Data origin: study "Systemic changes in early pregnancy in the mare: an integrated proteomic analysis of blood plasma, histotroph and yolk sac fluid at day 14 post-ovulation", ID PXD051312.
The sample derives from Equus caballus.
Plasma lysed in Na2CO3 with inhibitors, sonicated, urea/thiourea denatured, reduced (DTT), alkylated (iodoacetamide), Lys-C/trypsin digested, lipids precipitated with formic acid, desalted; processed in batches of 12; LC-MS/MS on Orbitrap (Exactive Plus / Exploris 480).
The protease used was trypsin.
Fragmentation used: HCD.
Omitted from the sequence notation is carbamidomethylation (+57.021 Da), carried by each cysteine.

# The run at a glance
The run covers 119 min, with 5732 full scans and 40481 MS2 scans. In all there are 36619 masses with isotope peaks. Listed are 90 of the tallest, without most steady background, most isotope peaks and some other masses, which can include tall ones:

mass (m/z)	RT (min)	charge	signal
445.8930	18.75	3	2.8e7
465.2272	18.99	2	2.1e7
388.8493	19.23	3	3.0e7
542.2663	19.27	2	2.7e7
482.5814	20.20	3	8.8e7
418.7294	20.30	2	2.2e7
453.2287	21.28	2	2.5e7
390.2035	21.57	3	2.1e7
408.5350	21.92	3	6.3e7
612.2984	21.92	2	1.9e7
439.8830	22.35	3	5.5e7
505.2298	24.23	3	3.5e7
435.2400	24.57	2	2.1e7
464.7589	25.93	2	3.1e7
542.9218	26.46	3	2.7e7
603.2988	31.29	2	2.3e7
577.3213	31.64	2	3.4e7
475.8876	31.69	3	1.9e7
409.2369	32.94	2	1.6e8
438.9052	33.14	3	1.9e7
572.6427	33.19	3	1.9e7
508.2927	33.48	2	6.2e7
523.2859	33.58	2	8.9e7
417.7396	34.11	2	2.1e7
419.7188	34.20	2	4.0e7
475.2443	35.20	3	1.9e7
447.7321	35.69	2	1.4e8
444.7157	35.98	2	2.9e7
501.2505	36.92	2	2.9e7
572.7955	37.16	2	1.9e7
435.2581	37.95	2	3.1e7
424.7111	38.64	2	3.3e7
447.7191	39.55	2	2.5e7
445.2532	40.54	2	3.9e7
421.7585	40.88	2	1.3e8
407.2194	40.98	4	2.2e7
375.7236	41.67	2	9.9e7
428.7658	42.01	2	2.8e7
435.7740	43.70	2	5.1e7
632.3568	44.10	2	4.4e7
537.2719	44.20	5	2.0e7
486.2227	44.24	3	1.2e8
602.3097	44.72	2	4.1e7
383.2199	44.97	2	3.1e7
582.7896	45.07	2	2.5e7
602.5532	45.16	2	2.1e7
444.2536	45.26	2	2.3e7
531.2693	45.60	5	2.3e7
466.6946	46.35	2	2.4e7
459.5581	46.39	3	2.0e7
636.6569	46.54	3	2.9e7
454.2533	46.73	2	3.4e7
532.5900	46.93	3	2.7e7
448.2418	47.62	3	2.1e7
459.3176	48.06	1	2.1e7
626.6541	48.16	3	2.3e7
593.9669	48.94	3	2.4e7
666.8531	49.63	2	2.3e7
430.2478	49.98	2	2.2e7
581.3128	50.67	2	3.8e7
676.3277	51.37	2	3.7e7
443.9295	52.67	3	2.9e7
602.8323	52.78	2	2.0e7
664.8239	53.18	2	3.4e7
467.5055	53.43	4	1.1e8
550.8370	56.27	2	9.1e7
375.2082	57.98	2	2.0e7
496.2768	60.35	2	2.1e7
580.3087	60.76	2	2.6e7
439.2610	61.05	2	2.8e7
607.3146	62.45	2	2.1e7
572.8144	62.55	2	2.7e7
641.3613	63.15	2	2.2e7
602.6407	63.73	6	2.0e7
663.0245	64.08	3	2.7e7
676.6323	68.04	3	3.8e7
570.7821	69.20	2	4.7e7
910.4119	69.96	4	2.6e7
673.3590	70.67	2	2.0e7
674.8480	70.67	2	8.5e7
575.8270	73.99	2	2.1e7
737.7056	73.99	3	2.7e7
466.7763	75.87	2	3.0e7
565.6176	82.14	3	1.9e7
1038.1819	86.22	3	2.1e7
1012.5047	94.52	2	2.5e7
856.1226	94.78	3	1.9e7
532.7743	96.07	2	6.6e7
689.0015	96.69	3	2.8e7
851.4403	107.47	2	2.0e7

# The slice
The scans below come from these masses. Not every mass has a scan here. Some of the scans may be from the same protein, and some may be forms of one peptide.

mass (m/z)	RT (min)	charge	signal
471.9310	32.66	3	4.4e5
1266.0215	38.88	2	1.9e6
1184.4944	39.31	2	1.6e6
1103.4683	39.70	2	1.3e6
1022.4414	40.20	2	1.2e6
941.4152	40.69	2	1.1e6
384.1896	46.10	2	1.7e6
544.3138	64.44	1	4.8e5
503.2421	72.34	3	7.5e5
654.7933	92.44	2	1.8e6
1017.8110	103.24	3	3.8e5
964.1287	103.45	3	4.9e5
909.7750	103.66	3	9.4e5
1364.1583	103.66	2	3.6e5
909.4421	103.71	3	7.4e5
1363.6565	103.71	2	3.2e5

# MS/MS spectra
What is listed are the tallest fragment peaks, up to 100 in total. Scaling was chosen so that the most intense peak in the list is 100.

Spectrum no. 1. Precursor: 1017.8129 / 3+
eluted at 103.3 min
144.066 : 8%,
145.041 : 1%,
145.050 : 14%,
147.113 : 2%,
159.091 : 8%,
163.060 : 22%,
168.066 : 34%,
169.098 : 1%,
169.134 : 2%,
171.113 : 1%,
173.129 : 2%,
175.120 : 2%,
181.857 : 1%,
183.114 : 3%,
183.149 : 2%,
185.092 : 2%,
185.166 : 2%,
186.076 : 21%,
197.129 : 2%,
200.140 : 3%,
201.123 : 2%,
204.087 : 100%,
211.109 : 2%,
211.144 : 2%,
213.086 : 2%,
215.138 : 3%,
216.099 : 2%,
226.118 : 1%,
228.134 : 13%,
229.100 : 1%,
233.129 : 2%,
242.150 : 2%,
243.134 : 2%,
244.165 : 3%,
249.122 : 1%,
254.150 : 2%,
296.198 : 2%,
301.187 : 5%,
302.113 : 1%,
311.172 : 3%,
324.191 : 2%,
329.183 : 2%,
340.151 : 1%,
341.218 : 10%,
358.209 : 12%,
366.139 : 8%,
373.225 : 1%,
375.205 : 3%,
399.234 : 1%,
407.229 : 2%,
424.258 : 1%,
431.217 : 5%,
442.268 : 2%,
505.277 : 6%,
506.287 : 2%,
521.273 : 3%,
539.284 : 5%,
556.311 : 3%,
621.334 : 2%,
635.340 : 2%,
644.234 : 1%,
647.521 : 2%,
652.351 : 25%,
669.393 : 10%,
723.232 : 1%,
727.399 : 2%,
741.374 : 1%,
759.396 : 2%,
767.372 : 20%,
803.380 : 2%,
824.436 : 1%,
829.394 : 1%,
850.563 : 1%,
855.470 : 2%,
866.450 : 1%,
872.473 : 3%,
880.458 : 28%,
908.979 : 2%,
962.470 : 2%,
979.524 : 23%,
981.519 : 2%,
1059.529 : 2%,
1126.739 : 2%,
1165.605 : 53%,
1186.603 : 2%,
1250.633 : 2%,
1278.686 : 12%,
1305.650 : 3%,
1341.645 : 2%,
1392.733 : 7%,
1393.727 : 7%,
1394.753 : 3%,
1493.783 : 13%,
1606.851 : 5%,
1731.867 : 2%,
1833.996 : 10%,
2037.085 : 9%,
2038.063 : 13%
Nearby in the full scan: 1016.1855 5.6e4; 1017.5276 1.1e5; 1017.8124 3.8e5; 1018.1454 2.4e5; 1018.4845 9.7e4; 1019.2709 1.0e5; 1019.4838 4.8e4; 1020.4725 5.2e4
Fragment annotation: oxonium HexNAc (204.09); y10 (1165.61); oxonium HexNAc-2H2O (168.07); y8 (880.46); y6 (652.35); y9 (979.52); oxonium HexNAc-H2O (186.08); y7 (767.37); b2 (228.13); y13 (1493.78); y4 (358.21); y11 (1278.69); b6 (669.39); Y0 (1834.00); b3 (341.22); Y1 (2037.09); imm W (159.09); oxonium HexNAc fragment (144.07); oxonium HexHexNAc (366.14); y12 isotope (1393.73); y12 (1392.73); y5 (505.28); y14 (1606.85); y3 (301.19); b5-NH3 (539.28); int(NIT-H2O) (311.17); int(IT) (215.14); y2 (244.17); b5 (556.31); a2 (200.14); int(NIT) (329.18); b4 (442.27); int(TN) (216.10); int(IT-H2O) (197.13); y1 (147.11); b2-NH3 (211.11); b7 (855.47); b3-NH3 (324.19); b4-H2O (424.26)
First choice: LN(HexNAc2Hex5)ITNIWVLDFFGGPK selected as M+1 0.90
Protein: Cellular repressor of E1A stimulateds 1 (CREG1, F6XUV6)

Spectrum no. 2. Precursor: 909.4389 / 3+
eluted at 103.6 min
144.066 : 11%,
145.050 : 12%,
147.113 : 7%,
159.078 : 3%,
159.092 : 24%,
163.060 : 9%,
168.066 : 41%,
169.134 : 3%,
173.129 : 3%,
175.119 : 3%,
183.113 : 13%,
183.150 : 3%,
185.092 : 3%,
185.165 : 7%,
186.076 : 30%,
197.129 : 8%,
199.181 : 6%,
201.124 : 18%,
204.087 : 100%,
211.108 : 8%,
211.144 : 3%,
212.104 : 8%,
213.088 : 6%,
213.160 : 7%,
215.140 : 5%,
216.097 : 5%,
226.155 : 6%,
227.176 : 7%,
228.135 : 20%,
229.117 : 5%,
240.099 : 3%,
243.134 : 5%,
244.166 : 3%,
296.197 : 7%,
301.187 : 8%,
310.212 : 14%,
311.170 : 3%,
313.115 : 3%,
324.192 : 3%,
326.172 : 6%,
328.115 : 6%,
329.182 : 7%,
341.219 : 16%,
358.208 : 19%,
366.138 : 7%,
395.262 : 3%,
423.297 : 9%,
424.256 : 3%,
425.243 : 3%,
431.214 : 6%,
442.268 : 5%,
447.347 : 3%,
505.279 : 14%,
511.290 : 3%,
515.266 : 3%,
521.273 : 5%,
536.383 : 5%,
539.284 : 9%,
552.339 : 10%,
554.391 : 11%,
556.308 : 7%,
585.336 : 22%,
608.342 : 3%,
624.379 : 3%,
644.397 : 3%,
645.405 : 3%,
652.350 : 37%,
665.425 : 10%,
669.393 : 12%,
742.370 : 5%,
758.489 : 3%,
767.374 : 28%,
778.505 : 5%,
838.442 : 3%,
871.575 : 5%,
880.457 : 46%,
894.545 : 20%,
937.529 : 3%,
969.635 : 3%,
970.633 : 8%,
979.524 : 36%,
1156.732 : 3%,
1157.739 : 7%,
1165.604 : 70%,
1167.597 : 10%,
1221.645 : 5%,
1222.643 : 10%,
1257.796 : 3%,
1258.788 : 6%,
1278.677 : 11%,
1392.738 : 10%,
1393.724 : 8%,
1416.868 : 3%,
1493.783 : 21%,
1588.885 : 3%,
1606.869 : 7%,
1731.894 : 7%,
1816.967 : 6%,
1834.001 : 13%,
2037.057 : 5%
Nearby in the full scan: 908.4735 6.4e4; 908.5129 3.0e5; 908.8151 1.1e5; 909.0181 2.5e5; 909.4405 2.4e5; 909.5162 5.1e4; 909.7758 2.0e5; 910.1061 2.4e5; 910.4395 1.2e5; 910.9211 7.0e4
Fragment annotation: oxonium HexNAc (204.09); y10 (1165.60); y8 (880.46); oxonium HexNAc-2H2O (168.07); y6 (652.35); y9 (979.52); oxonium HexNAc-H2O (186.08); y7 (767.37); imm W (159.09); y13 (1493.78); b2 (228.14); y4 (358.21); int(LD-CO) (201.12); b3 (341.22); y5 (505.28); Y0 (1834.00); b6 (669.39); y11 (1278.68); oxonium HexNAc fragment (144.07); y12 (1392.74); b5-NH3 (539.28); y3 (301.19); b2-NH3 (211.11); int(IT-H2O) (197.13); int(GGP) (212.10); int(NIT) (329.18); y14 (1606.87); oxonium HexHexNAc (366.14); b5 (556.31); y1 (147.11); int(VL) (213.16); int(VL-CO) (185.17); y2-H2O (226.16); Y1 (2037.06); b4 (442.27); int(IT) (215.14); int(LD) (229.12); int(TN) (216.10); y2 (244.17); b4-H2O (424.26); b7-NH3 (838.44); b3-NH3 (324.19); b4-NH3 (425.24); int(NIT-H2O) (311.17)
First choice: LN(HexNAc2Hex3)ITNIWVLDFFGGPK 0.90
Protein: Cellular repressor of E1A stimulateds 1 (CREG1, F6XUV6)

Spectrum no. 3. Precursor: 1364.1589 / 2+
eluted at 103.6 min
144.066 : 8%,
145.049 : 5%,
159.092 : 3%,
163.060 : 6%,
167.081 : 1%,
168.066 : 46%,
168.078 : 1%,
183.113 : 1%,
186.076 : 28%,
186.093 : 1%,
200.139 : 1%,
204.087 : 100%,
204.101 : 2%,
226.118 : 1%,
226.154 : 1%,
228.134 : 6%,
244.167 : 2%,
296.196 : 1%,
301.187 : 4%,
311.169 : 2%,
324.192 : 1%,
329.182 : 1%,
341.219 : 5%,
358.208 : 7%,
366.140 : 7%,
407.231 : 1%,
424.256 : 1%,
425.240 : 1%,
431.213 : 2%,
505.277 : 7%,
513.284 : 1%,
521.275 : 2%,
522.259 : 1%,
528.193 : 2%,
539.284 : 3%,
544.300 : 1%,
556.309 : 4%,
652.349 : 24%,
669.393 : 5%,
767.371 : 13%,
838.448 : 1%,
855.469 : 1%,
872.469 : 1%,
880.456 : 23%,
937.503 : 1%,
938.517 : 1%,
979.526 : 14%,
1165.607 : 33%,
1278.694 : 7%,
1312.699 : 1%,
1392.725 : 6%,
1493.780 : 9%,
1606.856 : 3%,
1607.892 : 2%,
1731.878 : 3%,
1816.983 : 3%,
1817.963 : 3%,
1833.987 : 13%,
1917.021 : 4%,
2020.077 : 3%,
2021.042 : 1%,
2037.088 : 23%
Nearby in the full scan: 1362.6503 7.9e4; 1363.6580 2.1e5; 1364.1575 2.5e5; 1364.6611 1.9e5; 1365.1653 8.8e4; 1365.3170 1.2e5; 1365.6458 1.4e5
Fragment annotation: oxonium HexNAc (204.09); oxonium HexNAc-2H2O (168.07); y10 (1165.61); oxonium HexNAc-H2O (186.08); y6 (652.35); Y1 (2037.09); y8 (880.46); y9 (979.53); y7 (767.37); Y0 (1833.99); y13 (1493.78); oxonium HexNAc fragment (144.07); y4 (358.21); oxonium HexHexNAc (366.14); y11 (1278.69); y5 (505.28); b2 (228.13); y12 (1392.73); b6 (669.39); b3 (341.22); y3 (301.19); b5 (556.31); b5-NH3 (539.28); y14 (1606.86); imm W (159.09); oxonium Hex2HexNAc (528.19); y2 (244.17); int(NIT-H2O) (311.17); b7 (855.47); b4-H2O (424.26); int(NIT) (329.18); b4-NH3 (425.24); b7-NH3 (838.45); b3-NH3 (324.19); y2-H2O (226.15); int(NIWV) (513.28); a2 (200.14); b11-NH3 (1312.70)
First choice: LN(HexNAc2Hex3)ITNIWVLDFFGGPK selected as M+1 0.90
Protein: Cellular repressor of E1A stimulateds 1 (CREG1, F6XUV6)

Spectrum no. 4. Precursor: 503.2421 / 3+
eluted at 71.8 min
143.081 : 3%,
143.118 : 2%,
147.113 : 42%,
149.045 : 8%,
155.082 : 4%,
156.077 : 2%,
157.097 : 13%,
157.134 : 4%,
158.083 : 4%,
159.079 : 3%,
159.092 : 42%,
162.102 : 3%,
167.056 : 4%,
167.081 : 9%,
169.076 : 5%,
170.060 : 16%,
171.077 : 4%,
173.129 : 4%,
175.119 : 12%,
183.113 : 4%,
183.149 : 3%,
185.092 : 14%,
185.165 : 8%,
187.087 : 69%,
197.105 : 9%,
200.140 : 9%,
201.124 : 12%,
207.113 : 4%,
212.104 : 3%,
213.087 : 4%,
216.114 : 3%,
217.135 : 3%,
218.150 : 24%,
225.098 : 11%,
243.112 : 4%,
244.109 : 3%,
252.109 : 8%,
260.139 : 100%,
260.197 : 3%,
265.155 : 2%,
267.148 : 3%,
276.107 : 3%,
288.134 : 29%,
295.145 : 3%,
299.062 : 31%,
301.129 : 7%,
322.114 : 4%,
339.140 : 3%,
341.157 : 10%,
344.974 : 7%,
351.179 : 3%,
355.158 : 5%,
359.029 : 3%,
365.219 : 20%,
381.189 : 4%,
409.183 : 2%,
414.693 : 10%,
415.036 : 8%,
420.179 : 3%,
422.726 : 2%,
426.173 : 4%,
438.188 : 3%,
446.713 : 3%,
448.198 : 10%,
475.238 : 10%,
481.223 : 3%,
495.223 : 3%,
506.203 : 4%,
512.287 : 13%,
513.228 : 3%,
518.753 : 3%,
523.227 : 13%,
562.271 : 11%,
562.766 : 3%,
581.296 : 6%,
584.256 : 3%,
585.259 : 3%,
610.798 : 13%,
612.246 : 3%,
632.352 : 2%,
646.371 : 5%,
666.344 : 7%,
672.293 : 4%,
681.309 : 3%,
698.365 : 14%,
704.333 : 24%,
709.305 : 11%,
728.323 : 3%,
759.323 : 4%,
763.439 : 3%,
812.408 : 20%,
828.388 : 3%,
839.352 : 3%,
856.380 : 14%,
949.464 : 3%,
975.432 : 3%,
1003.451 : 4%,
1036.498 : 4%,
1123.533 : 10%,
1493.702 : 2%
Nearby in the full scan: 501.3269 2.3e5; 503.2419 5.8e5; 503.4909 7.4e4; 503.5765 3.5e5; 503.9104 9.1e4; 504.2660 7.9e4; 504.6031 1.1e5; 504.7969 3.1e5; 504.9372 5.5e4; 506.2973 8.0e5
Fragment annotation: a2 (260.14); y1 (147.11); imm W (159.09); b2 (288.13); y2 (218.15); y6 (812.41); y3 (365.22); int(PS) (185.09); y5 (698.37); y4 (512.29); y10++ (610.80); int(PS-CO) (157.10); int(PSSHN) (523.23); y2-NH3 (201.12); int(PSSHNW) (709.31); y9++ (562.27); int(SH) (225.10); y9 (1123.53); y7++ (475.24); int(NWF) (448.20); int(SH-CO) (197.11); int(PS-H2O) (167.08); y2-H2O (200.14); int(HN) (252.11); int(NW) (301.13); y3++ (183.11); int(SSHN) (426.17); y8 (1036.50); y7 (949.46); y8++ (518.75); b11++ (681.31); int(HNWF) (585.26); int(SHN) (339.14); int(WFF) (481.22); int(FF) (295.15); int(FF-CO) (267.15); int(HNW) (438.19); int(PSSH) (409.18)
First choice: TWPSSHNWFFAK 0.99
Protein: Cellular repressor of E1A stimulateds 1 (CREG1, F6XUV6)

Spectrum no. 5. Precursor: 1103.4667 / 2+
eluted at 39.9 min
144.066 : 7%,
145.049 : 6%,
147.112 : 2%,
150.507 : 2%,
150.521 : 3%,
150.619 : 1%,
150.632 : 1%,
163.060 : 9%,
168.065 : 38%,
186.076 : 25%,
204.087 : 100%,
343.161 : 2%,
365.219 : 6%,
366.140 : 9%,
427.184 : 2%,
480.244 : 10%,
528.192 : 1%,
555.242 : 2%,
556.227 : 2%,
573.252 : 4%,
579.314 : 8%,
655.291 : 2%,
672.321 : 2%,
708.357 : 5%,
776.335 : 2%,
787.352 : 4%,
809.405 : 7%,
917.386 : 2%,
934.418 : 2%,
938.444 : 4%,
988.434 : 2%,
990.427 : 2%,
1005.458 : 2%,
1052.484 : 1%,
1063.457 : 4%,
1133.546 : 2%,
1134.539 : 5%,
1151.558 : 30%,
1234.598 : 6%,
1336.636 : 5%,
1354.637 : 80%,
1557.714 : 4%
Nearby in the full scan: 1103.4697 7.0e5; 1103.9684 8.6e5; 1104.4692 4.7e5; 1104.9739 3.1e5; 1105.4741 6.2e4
Fragment annotation: oxonium HexNAc (204.09); Y1 (1354.64); oxonium HexNAc-2H2O (168.07); Y0 (1151.56); oxonium HexNAc-H2O (186.08); y4 (480.24); oxonium HexHexNAc (366.14); y5 (579.31); oxonium HexNAc fragment (144.07); y7 (809.41); y3 (365.22); y6 (708.36); y8 (938.44); b5 (573.25); b7 (787.35); Y2 (1557.71); b9-NH3 (988.43); b3 (343.16); b5-NH3 (556.23); b6-NH3 (655.29); b8 (934.42); b5-H2O (555.24); b9 (1005.46); b4-NH3 (427.18); y1 (147.11); b6 (672.32); b8-NH3 (917.39); y9 (1052.48); oxonium Hex2HexNAc (528.19)
First choice: VN(HexNAc2Hex4)ETEVDFAK 0.90
Protein: Cellular repressor of E1A stimulateds 1 (CREG1, F6XUV6)

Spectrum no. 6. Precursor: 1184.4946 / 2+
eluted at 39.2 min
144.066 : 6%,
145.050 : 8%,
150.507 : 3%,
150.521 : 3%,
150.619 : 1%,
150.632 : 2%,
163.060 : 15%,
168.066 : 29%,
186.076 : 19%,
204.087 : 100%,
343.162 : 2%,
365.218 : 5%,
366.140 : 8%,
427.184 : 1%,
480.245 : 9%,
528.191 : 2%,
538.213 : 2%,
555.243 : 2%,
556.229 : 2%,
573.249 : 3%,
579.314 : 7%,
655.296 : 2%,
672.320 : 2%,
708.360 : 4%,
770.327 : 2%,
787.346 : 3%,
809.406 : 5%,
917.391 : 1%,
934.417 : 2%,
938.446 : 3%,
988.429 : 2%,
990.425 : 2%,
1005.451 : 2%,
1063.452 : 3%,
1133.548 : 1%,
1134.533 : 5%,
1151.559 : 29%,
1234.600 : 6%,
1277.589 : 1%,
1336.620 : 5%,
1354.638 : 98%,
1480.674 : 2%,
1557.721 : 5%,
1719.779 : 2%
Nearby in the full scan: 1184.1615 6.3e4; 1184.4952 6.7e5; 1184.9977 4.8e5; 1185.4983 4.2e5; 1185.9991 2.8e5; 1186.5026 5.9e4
Fragment annotation: oxonium HexNAc (204.09); Y1 (1354.64); oxonium HexNAc-2H2O (168.07); Y0 (1151.56); oxonium HexNAc-H2O (186.08); y4 (480.25); oxonium HexHexNAc (366.14); y5 (579.31); oxonium HexNAc fragment (144.07); Y2 (1557.72); y7 (809.41); y3 (365.22); y6 (708.36); y8 (938.45); b7 (787.35); b5 (573.25); b6 (672.32); b9 (1005.45); b3 (343.16); b5-NH3 (556.23); b9-NH3 (988.43); b8 (934.42); Y3 (1719.78); oxonium Hex2HexNAc (528.19); b5-H2O (555.24); b6-NH3 (655.30); b7-NH3 (770.33); b8-NH3 (917.39); b4-NH3 (427.18)
First choice: VN(HexNAc2Hex5)ETEVDFAK 0.90
Protein: Cellular repressor of E1A stimulateds 1 (CREG1, F6XUV6)

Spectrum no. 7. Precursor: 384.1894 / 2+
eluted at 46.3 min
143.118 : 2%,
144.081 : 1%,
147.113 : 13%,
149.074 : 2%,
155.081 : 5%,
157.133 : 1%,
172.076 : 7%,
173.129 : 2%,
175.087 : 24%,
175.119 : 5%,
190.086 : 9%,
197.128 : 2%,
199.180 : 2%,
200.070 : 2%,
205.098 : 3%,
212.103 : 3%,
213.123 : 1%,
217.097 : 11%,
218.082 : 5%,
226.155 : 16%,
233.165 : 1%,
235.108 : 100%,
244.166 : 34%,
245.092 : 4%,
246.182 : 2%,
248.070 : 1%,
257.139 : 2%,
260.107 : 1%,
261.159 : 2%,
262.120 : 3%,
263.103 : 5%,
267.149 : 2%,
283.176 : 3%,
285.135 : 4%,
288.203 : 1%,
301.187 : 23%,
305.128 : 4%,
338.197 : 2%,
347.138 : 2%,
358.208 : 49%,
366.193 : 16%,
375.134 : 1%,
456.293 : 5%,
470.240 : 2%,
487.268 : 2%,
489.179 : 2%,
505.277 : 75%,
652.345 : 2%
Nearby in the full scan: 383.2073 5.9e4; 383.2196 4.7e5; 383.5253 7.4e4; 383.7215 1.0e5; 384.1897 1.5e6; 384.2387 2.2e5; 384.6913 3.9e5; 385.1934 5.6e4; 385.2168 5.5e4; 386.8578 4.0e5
Fragment annotation: a2 (235.11); y5 (505.28); y4 (358.21); y2 (244.17); y3 (301.19); y2-H2O (226.16); y1 (147.11); int(GP) (155.08); b2 (263.10); b2-H2O (245.09); y3-H2O (283.18); int(FGG) (262.12); int(GGP) (212.10); int(FG) (205.10); y6 (652.35)
First choice: DFFGGPK 0.99
Protein: Cellular repressor of E1A stimulateds 1 (CREG1, F6XUV6)

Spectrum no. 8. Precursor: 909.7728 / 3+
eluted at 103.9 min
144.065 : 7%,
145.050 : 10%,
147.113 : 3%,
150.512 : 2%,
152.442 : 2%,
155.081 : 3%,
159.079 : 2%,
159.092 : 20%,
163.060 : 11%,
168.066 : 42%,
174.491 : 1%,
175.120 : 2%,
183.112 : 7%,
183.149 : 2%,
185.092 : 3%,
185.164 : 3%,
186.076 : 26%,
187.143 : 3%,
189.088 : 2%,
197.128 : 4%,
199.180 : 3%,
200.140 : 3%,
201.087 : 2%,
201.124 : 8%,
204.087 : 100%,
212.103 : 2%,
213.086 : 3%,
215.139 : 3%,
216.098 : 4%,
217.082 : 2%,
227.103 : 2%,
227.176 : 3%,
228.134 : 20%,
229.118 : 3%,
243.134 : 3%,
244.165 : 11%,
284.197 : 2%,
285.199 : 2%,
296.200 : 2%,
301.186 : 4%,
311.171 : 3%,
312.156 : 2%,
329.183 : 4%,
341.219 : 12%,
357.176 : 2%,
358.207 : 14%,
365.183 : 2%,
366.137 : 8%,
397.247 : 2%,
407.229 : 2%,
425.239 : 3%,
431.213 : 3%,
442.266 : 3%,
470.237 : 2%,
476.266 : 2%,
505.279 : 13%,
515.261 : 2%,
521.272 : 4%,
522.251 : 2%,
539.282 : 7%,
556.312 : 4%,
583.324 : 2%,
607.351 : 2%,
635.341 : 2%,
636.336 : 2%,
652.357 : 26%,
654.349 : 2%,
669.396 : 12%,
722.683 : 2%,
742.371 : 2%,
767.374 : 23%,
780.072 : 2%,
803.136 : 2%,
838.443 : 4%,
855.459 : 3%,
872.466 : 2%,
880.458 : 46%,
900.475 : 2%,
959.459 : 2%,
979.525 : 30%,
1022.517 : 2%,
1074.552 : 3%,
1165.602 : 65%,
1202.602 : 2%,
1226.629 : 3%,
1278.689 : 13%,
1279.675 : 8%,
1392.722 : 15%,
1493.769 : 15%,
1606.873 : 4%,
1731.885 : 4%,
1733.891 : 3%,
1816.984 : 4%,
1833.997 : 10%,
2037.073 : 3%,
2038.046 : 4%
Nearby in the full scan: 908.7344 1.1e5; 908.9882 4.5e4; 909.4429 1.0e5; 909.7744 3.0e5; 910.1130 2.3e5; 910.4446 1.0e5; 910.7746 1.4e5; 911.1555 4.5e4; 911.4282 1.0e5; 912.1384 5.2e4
Fragment annotation: oxonium HexNAc (204.09); y10 (1165.60); y8 (880.46); oxonium HexNAc-2H2O (168.07); y9 (979.53); oxonium HexNAc-H2O (186.08); y7 (767.37); b2 (228.13); imm W (159.09); y12 (1392.72); y13 (1493.77); y4 (358.21); y11 (1278.69); y5 (505.28); b6 (669.40); b3 (341.22); y2 (244.17); Y0 (1834.00); oxonium HexHexNAc (366.14); int(LD-CO) (201.12); oxonium HexNAc fragment (144.07); b5-NH3 (539.28); b7-NH3 (838.44); int(IT-H2O) (197.13); b5 (556.31); int(NIT) (329.18); y3 (301.19); int(TN) (216.10); y14 (1606.87); int(NIT-H2O) (311.17); b4-NH3 (425.24); Y1 (2037.07); int(GP) (155.08); int(IT-CO) (187.14); a2 (200.14); int(LD) (229.12); b4 (442.27); y1 (147.11); int(IT) (215.14); int(GGP) (212.10); int(TNIW) (515.26)
First choice: LN(HexNAc2Hex3)ITNIWVLDFFGGPK selected as M+1 0.90
Protein: Cellular repressor of E1A stimulateds 1 (CREG1, F6XUV6)

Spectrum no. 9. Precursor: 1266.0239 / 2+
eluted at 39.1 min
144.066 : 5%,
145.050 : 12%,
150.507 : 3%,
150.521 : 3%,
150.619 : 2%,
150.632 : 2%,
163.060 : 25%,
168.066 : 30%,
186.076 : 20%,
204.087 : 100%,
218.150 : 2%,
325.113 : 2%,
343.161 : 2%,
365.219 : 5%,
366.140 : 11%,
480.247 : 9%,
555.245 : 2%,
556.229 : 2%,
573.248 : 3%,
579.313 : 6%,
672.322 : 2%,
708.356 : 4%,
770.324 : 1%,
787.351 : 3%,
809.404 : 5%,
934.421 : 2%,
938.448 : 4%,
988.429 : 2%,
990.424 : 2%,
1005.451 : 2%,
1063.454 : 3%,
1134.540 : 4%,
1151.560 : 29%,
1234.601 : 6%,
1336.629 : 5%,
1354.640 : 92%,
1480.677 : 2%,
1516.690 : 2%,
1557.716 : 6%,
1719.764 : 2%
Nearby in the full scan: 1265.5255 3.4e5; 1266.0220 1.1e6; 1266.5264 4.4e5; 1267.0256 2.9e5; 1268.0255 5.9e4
Fragment annotation: oxonium HexNAc (204.09); Y1 (1354.64); oxonium HexNAc-2H2O (168.07); Y0 (1151.56); oxonium HexNAc-H2O (186.08); oxonium HexHexNAc (366.14); y4 (480.25); Y2 (1557.72); y5 (579.31); y3 (365.22); y7 (809.40); oxonium HexNAc fragment (144.07); y6 (708.36); y8 (938.45); b5 (573.25); b7 (787.35); Y3 (1719.76); b6 (672.32); b5-NH3 (556.23); b9 (1005.45); b8 (934.42); b9-NH3 (988.43); b3 (343.16); b5-H2O (555.25); y2 (218.15); b7-NH3 (770.32)
First choice: VN(HexNAc2Hex6)ETEVDFAK selected as M+1 0.90
Protein: Cellular repressor of E1A stimulateds 1 (CREG1, F6XUV6)

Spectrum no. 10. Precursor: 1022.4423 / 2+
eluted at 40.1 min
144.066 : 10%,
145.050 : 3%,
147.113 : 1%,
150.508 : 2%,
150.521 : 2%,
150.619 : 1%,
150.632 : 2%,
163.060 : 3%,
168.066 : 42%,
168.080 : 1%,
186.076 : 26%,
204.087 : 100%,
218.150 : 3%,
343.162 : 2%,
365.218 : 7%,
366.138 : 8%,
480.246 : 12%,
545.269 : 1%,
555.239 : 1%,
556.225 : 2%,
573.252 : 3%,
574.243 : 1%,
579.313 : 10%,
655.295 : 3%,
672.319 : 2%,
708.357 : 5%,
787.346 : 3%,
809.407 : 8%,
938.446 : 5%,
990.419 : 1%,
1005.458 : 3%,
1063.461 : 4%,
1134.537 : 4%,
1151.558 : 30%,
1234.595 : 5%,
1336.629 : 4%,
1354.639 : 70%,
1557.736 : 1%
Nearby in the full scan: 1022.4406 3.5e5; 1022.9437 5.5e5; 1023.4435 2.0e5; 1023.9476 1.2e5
Fragment annotation: oxonium HexNAc (204.09); Y1 (1354.64); oxonium HexNAc-2H2O (168.07); Y0 (1151.56); oxonium HexNAc-H2O (186.08); y4 (480.25); oxonium HexNAc fragment (144.07); y5 (579.31); y7 (809.41); oxonium HexHexNAc (366.14); y3 (365.22); y8 (938.45); y6 (708.36); b7 (787.35); b6-NH3 (655.30); b5 (573.25); b9 (1005.46); y2 (218.15); b6 (672.32); b3 (343.16); b5-NH3 (556.23); y1 (147.11); b5-H2O (555.24)
First choice: VN(HexNAc2Hex3)ETEVDFAK 0.90
Protein: Cellular repressor of E1A stimulateds 1 (CREG1, F6XUV6)

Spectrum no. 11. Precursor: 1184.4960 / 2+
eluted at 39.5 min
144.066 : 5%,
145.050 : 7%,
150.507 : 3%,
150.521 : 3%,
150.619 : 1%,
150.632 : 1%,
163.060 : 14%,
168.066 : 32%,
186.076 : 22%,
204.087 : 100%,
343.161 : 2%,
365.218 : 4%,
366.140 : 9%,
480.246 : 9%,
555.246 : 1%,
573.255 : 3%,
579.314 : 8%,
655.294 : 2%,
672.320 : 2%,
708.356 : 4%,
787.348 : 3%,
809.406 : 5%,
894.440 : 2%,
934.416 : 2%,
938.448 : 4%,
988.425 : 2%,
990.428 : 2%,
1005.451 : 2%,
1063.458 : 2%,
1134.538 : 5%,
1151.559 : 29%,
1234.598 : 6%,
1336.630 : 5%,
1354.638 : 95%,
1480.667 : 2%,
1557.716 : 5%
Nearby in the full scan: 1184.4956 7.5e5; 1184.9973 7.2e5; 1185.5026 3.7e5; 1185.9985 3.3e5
Fragment annotation: oxonium HexNAc (204.09); Y1 (1354.64); oxonium HexNAc-2H2O (168.07); Y0 (1151.56); oxonium HexNAc-H2O (186.08); oxonium HexHexNAc (366.14); y4 (480.25); y5 (579.31); Y2 (1557.72); y7 (809.41); oxonium HexNAc fragment (144.07); y3 (365.22); y6 (708.36); y8 (938.45); b7 (787.35); b5 (573.26); b3 (343.16); b8 (934.42); b6 (672.32); b6-NH3 (655.29); b9 (1005.45); b9-NH3 (988.43); b5-H2O (555.25)
First choice: VN(HexNAc2Hex5)ETEVDFAK 0.90
Protein: Cellular repressor of E1A stimulateds 1 (CREG1, F6XUV6)

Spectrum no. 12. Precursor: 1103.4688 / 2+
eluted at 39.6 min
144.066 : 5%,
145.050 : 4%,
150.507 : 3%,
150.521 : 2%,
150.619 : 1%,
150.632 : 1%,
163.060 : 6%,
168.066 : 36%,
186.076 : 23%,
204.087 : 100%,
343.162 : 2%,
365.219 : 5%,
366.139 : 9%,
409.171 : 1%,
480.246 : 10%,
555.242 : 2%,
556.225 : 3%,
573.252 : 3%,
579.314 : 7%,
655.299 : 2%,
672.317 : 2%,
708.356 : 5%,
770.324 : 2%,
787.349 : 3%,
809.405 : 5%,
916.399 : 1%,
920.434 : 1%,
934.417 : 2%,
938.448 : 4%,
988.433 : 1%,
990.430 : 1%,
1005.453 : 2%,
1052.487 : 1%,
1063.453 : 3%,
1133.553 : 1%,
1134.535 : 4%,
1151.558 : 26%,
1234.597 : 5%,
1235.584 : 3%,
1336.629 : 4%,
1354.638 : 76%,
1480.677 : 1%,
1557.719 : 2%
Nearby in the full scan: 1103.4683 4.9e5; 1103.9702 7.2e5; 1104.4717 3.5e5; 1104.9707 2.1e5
Fragment annotation: oxonium HexNAc (204.09); Y1 (1354.64); oxonium HexNAc-2H2O (168.07); Y0 (1151.56); oxonium HexNAc-H2O (186.08); y4 (480.25); oxonium HexHexNAc (366.14); y5 (579.31); y7 (809.41); oxonium HexNAc fragment (144.07); y3 (365.22); y6 (708.36); y8 (938.45); b7 (787.35); b5 (573.25); b5-NH3 (556.23); b9 (1005.45); b8 (934.42); b6 (672.32); b6-NH3 (655.30); b3 (343.16); b7-NH3 (770.32); Y2 (1557.72); b5-H2O (555.24); y9 (1052.49); b9-NH3 (988.43); y8-H2O (920.43); b8-H2O (916.40)
First choice: VN(HexNAc2Hex4)ETEVDFAK 0.90
Protein: Cellular repressor of E1A stimulateds 1 (CREG1, F6XUV6)

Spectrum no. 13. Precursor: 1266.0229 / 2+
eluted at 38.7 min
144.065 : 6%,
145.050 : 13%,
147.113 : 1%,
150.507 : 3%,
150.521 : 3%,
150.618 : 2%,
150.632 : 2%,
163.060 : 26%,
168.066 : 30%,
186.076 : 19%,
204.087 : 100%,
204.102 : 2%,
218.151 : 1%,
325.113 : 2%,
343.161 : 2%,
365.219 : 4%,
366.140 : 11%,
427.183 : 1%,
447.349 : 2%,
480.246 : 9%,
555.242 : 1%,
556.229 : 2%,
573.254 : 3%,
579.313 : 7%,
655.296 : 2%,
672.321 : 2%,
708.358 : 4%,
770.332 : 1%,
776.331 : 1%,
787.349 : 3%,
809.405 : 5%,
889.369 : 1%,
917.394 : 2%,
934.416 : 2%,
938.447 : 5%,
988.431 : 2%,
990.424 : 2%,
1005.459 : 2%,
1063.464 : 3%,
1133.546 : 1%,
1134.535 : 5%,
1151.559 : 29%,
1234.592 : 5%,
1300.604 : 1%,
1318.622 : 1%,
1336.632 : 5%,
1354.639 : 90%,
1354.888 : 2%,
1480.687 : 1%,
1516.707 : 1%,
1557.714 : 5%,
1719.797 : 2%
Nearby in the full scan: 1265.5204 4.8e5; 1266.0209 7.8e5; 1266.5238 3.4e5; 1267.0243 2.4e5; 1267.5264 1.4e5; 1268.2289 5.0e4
Fragment annotation: oxonium HexNAc (204.09); Y1 (1354.64); oxonium HexNAc-2H2O (168.07); Y0 (1151.56); oxonium HexNAc-H2O (186.08); oxonium HexHexNAc (366.14); y4 (480.25); y5 (579.31); oxonium HexNAc fragment (144.07); y7 (809.41); Y2 (1557.71); y8 (938.45); y3 (365.22); y6 (708.36); b5 (573.25); b7 (787.35); b9 (1005.46); b6-NH3 (655.30); b6 (672.32); b3 (343.16); b8 (934.42); b5-NH3 (556.23); b9-NH3 (988.43); b8-NH3 (917.39); y1 (147.11); b5-H2O (555.24); y2 (218.15); b4-NH3 (427.18)
First choice: VN(HexNAc2Hex6)ETEVDFAK selected as M+1 0.90
Protein: Cellular repressor of E1A stimulateds 1 (CREG1, F6XUV6)

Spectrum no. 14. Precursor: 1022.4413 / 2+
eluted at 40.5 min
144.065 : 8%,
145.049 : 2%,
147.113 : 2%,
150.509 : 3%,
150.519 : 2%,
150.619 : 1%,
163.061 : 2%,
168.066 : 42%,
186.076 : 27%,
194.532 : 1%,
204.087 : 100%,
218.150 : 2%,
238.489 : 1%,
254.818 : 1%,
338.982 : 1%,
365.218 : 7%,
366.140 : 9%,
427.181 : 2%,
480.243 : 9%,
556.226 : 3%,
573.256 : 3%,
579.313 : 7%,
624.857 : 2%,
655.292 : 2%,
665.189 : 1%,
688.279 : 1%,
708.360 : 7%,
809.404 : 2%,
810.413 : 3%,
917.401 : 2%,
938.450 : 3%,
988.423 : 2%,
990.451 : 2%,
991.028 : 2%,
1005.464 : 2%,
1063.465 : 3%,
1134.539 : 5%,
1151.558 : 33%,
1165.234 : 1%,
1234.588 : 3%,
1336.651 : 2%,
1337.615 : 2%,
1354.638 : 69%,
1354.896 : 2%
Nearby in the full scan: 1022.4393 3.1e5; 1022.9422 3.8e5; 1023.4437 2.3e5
Fragment annotation: oxonium HexNAc (204.09); Y1 (1354.64); oxonium HexNAc-2H2O (168.07); Y0 (1151.56); oxonium HexNAc-H2O (186.08); y4 (480.24); oxonium HexHexNAc (366.14); oxonium HexNAc fragment (144.07); y5 (579.31); y3 (365.22); y6 (708.36); y8 (938.45); b5 (573.26); b5-NH3 (556.23); b9 (1005.46); y7 (809.40); b9-NH3 (988.42); b8-NH3 (917.40); y2 (218.15); b4-NH3 (427.18); y1 (147.11); b6-NH3 (655.29)
First choice: VN(HexNAc2Hex3)ETEVDFAK 0.90
Protein: Cellular repressor of E1A stimulateds 1 (CREG1, F6XUV6)

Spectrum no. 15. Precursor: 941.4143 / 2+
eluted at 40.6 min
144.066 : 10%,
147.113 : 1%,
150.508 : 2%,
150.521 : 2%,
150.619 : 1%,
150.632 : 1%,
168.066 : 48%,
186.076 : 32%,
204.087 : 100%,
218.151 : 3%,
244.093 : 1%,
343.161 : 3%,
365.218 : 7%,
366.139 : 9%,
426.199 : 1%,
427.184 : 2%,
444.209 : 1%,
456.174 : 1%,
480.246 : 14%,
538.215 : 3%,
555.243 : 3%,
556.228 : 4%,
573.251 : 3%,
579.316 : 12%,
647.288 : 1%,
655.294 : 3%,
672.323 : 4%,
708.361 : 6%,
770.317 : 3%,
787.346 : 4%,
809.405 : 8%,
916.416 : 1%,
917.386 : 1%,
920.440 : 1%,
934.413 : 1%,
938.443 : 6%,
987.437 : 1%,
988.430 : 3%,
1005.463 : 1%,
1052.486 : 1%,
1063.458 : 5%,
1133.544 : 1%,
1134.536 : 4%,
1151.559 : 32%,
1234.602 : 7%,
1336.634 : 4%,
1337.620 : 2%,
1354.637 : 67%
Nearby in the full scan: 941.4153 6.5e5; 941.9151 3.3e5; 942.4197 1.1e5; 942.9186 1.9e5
Fragment annotation: oxonium HexNAc (204.09); Y1 (1354.64); oxonium HexNAc-2H2O (168.07); oxonium HexNAc-H2O (186.08); Y0 (1151.56); y4 (480.25); y5 (579.32); oxonium HexNAc fragment (144.07); oxonium HexHexNAc (366.14); y7 (809.41); y3 (365.22); y8 (938.44); y6 (708.36); b5-NH3 (556.23); b7 (787.35); b6 (672.32); b5 (573.25); b5-H2O (555.24); b9-NH3 (988.43); b3 (343.16); y2 (218.15); b6-NH3 (655.29); b7-NH3 (770.32); b4-NH3 (427.18); b8 (934.41); b9 (1005.46); y1 (147.11); int(NE) (244.09); y8-H2O (920.44); b4-H2O (426.20); b8-NH3 (917.39); y9 (1052.49); b8-H2O (916.42); b4 (444.21); b9-H2O (987.44)
First choice: VN(HexNAc2Hex2)ETEVDFAK 0.90
Protein: Cellular repressor of E1A stimulateds 1 (CREG1, F6XUV6)

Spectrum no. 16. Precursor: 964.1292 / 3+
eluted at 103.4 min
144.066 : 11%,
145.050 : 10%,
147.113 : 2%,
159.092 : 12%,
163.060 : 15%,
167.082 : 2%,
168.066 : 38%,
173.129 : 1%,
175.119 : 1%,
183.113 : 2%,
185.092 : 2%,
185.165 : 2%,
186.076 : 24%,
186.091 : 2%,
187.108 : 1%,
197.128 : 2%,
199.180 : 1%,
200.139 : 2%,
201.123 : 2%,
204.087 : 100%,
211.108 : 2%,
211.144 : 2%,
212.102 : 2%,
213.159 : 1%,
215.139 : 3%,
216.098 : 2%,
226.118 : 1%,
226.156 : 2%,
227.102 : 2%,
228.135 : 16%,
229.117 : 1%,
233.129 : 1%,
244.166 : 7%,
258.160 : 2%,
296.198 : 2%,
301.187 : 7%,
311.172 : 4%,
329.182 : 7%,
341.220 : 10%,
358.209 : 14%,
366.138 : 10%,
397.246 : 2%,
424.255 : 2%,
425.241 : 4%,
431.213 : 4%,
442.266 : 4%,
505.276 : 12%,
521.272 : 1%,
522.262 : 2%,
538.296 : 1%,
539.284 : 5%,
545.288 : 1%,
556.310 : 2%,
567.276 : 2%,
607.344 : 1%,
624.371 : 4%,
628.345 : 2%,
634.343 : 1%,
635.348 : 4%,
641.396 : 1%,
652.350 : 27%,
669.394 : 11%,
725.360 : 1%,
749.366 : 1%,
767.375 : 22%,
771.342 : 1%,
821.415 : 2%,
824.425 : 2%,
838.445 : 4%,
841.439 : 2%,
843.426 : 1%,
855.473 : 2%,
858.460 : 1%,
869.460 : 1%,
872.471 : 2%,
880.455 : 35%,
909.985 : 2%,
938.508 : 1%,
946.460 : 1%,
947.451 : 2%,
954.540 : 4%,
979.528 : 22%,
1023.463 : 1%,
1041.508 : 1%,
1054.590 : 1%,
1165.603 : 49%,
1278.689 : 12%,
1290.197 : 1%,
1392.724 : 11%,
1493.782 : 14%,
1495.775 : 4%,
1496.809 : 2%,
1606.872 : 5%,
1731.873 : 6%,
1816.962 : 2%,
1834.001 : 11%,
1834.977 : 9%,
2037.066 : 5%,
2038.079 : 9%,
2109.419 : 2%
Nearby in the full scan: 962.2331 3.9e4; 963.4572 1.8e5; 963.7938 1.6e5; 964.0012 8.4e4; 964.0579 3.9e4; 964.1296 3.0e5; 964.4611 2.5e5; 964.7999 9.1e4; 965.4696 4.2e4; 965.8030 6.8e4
Fragment annotation: oxonium HexNAc (204.09); y10 (1165.60); oxonium HexNAc-2H2O (168.07); y8 (880.46); y6 (652.35); oxonium HexNAc-H2O (186.08); y9 (979.53); y7 (767.38); b2 (228.14); y13 (1493.78); y4 (358.21); y11 (1278.69); y5 (505.28); imm W (159.09); Y0 (1834.00); y12 (1392.72); b6 (669.39); oxonium HexNAc fragment (144.07); b3 (341.22); oxonium HexHexNAc (366.14); Y1 isotope (2038.08); y2 (244.17); y3 (301.19); int(NIT) (329.18); Y1 (2037.07); y14 (1606.87); b5-NH3 (539.28); b7-NH3 (838.45); b4 (442.27); b4-NH3 (425.24); int(NIT-H2O) (311.17); b8 (954.54); int(IT) (215.14); b7 (855.47); int(IT-H2O) (197.13); int(TN) (216.10); y1 (147.11); a2 (200.14); y2-H2O (226.16); b5 (556.31); int(LD-CO) (201.12); int(GGP) (212.10); b2-NH3 (211.11); b4-H2O (424.26); int(VL-CO) (185.17); a6 (641.40); b5-H2O (538.30); int(LD) (229.12); y7-H2O (749.37); int(VL) (213.16)
First choice: LN(HexNAc2Hex4)ITNIWVLDFFGGPK selected as M+2 0.90
Protein: Cellular repressor of E1A stimulateds 1 (CREG1, F6XUV6)

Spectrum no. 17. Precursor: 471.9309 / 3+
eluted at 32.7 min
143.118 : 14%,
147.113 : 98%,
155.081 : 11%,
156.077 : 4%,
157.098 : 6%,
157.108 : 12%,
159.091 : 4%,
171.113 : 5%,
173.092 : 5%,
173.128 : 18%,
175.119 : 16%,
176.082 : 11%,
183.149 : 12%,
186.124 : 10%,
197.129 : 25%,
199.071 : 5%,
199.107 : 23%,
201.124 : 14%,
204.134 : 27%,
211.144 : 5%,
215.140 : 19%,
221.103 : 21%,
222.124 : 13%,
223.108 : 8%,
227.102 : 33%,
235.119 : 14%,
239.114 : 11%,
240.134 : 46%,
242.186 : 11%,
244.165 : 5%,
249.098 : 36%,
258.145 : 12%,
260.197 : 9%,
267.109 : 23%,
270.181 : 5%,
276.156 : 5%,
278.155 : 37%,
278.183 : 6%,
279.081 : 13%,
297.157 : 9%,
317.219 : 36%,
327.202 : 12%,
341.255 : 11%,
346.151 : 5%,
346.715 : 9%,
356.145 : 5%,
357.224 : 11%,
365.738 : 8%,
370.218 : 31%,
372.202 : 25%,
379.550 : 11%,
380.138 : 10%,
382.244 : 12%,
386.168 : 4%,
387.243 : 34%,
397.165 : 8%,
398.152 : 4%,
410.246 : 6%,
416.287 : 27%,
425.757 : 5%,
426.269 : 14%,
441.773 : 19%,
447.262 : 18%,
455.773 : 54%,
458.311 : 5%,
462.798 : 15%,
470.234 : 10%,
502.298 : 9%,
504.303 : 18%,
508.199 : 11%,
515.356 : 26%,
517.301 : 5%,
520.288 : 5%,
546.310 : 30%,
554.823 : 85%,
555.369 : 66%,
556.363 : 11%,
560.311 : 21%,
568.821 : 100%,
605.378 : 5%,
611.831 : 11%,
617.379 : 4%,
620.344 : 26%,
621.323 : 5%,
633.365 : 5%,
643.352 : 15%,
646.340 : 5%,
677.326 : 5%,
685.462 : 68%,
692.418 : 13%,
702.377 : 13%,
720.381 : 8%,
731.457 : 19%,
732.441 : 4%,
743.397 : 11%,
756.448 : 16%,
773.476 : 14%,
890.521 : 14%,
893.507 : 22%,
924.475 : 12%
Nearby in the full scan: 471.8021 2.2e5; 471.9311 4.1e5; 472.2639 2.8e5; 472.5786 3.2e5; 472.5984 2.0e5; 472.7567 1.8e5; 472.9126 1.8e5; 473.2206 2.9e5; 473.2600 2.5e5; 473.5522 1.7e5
Fragment annotation: b9++ (568.82); y1 (147.11); b7++ (455.77); y2 (278.16); b6++ (387.24); y10-H2O++ (620.34); b7-NH3 (893.51); b9-NH3++ (560.31); b7-NH3++ (447.26); b8++ (504.30); b6-NH3 (756.45); b6 (773.48); b3 (357.22); b5 (617.38)
First choice: RSLFIRHPEMK 0.99
Protein: Cellular repressor of E1A stimulateds 1 (CREG1, F6XUV6)

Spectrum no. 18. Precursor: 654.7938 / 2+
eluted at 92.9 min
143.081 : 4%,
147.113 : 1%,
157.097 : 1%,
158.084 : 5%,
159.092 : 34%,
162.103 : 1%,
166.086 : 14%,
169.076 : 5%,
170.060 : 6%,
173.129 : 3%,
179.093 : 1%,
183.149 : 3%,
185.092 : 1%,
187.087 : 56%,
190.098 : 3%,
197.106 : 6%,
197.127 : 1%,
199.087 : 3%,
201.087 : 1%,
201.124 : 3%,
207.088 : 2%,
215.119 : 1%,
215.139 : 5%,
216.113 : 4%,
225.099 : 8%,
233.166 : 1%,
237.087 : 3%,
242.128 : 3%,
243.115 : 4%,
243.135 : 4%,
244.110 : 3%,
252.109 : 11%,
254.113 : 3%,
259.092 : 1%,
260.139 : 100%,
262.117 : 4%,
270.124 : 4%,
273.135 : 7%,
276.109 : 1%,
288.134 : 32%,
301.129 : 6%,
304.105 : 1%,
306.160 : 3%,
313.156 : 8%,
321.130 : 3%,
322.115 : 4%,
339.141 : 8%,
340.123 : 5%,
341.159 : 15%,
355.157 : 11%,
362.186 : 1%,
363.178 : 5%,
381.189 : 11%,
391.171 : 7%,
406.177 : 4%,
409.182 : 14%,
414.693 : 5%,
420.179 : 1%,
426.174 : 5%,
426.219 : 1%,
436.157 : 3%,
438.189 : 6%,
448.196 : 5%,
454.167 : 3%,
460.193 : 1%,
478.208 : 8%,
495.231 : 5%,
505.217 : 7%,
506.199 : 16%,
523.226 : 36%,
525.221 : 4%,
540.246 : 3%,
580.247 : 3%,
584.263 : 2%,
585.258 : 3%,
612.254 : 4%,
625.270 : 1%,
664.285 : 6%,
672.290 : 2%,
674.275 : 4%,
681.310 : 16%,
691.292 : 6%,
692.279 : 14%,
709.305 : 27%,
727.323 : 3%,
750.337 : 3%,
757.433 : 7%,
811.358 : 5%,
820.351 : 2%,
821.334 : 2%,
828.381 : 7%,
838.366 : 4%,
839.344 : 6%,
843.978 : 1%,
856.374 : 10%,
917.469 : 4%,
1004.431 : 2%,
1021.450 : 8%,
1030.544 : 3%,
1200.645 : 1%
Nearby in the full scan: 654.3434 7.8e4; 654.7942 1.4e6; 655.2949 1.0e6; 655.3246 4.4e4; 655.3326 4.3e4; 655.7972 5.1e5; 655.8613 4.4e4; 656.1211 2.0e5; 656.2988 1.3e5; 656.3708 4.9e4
Fragment annotation: a2 (260.14); int(PSSHN) (523.23); imm W (159.09); b2 (288.13); int(PSSHNW) (709.31); y1 (166.09); int(PSSH) (409.18); y2 (313.16); int(SHN) (339.14); y8 (1021.45); int(HNW) (438.19); int(NWF) (448.20); int(SSHN) (426.17); int(SHNW) (525.22); b2-H2O (270.12); int(HNWF) (585.26); int(SHN-H2O) (321.13); y5 (750.34); y8-NH3 (1004.43); y6-NH3 (820.35)
First choice: TWPSSHNWFF 0.25
Protein: Cellular repressor of E1A stimulateds 1 (CREG1, F6XUV6), if the peptide is right

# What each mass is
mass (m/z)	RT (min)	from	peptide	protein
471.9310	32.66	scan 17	RSLFIRHPEMK	CREG1
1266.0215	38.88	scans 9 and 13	VN(HexNAc2Hex6)ETEVDFAK selected as M+1	CREG1
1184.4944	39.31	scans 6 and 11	VN(HexNAc2Hex5)ETEVDFAK	CREG1
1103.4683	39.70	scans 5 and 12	VN(HexNAc2Hex4)ETEVDFAK	CREG1
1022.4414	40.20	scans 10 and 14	VN(HexNAc2Hex3)ETEVDFAK	CREG1
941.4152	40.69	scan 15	VN(HexNAc2Hex2)ETEVDFAK	CREG1
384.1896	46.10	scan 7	DFFGGPK	CREG1
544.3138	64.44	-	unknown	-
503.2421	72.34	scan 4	TWPSSHNWFFAK	CREG1
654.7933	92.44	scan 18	TWPSSHNWFF (only a guess)	CREG1, if the peptide is right
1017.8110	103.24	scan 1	LN(HexNAc2Hex5)ITNIWVLDFFGGPK selected as M+1	CREG1
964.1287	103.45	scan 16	LN(HexNAc2Hex4)ITNIWVLDFFGGPK selected as M+2	CREG1
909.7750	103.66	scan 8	LN(HexNAc2Hex3)ITNIWVLDFFGGPK selected as M+1	CREG1
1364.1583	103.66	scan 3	LN(HexNAc2Hex3)ITNIWVLDFFGGPK selected as M+1	CREG1
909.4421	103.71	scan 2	LN(HexNAc2Hex3)ITNIWVLDFFGGPK	CREG1
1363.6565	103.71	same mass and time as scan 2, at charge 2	LN(HexNAc2Hex3)ITNIWVLDFFGGPK	CREG1

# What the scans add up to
- Scans 1, 2, 3, 4, 5, 6, 7, 8, 9, 10, 11, 12, 13, 14, 15, 16 and 17: 5 peptides of Cellular repressor of E1A stimulateds 1 (CREG1, F6XUV6). These scans cover residues 159-207 of its 220 residues. Scan 18 may belong here too.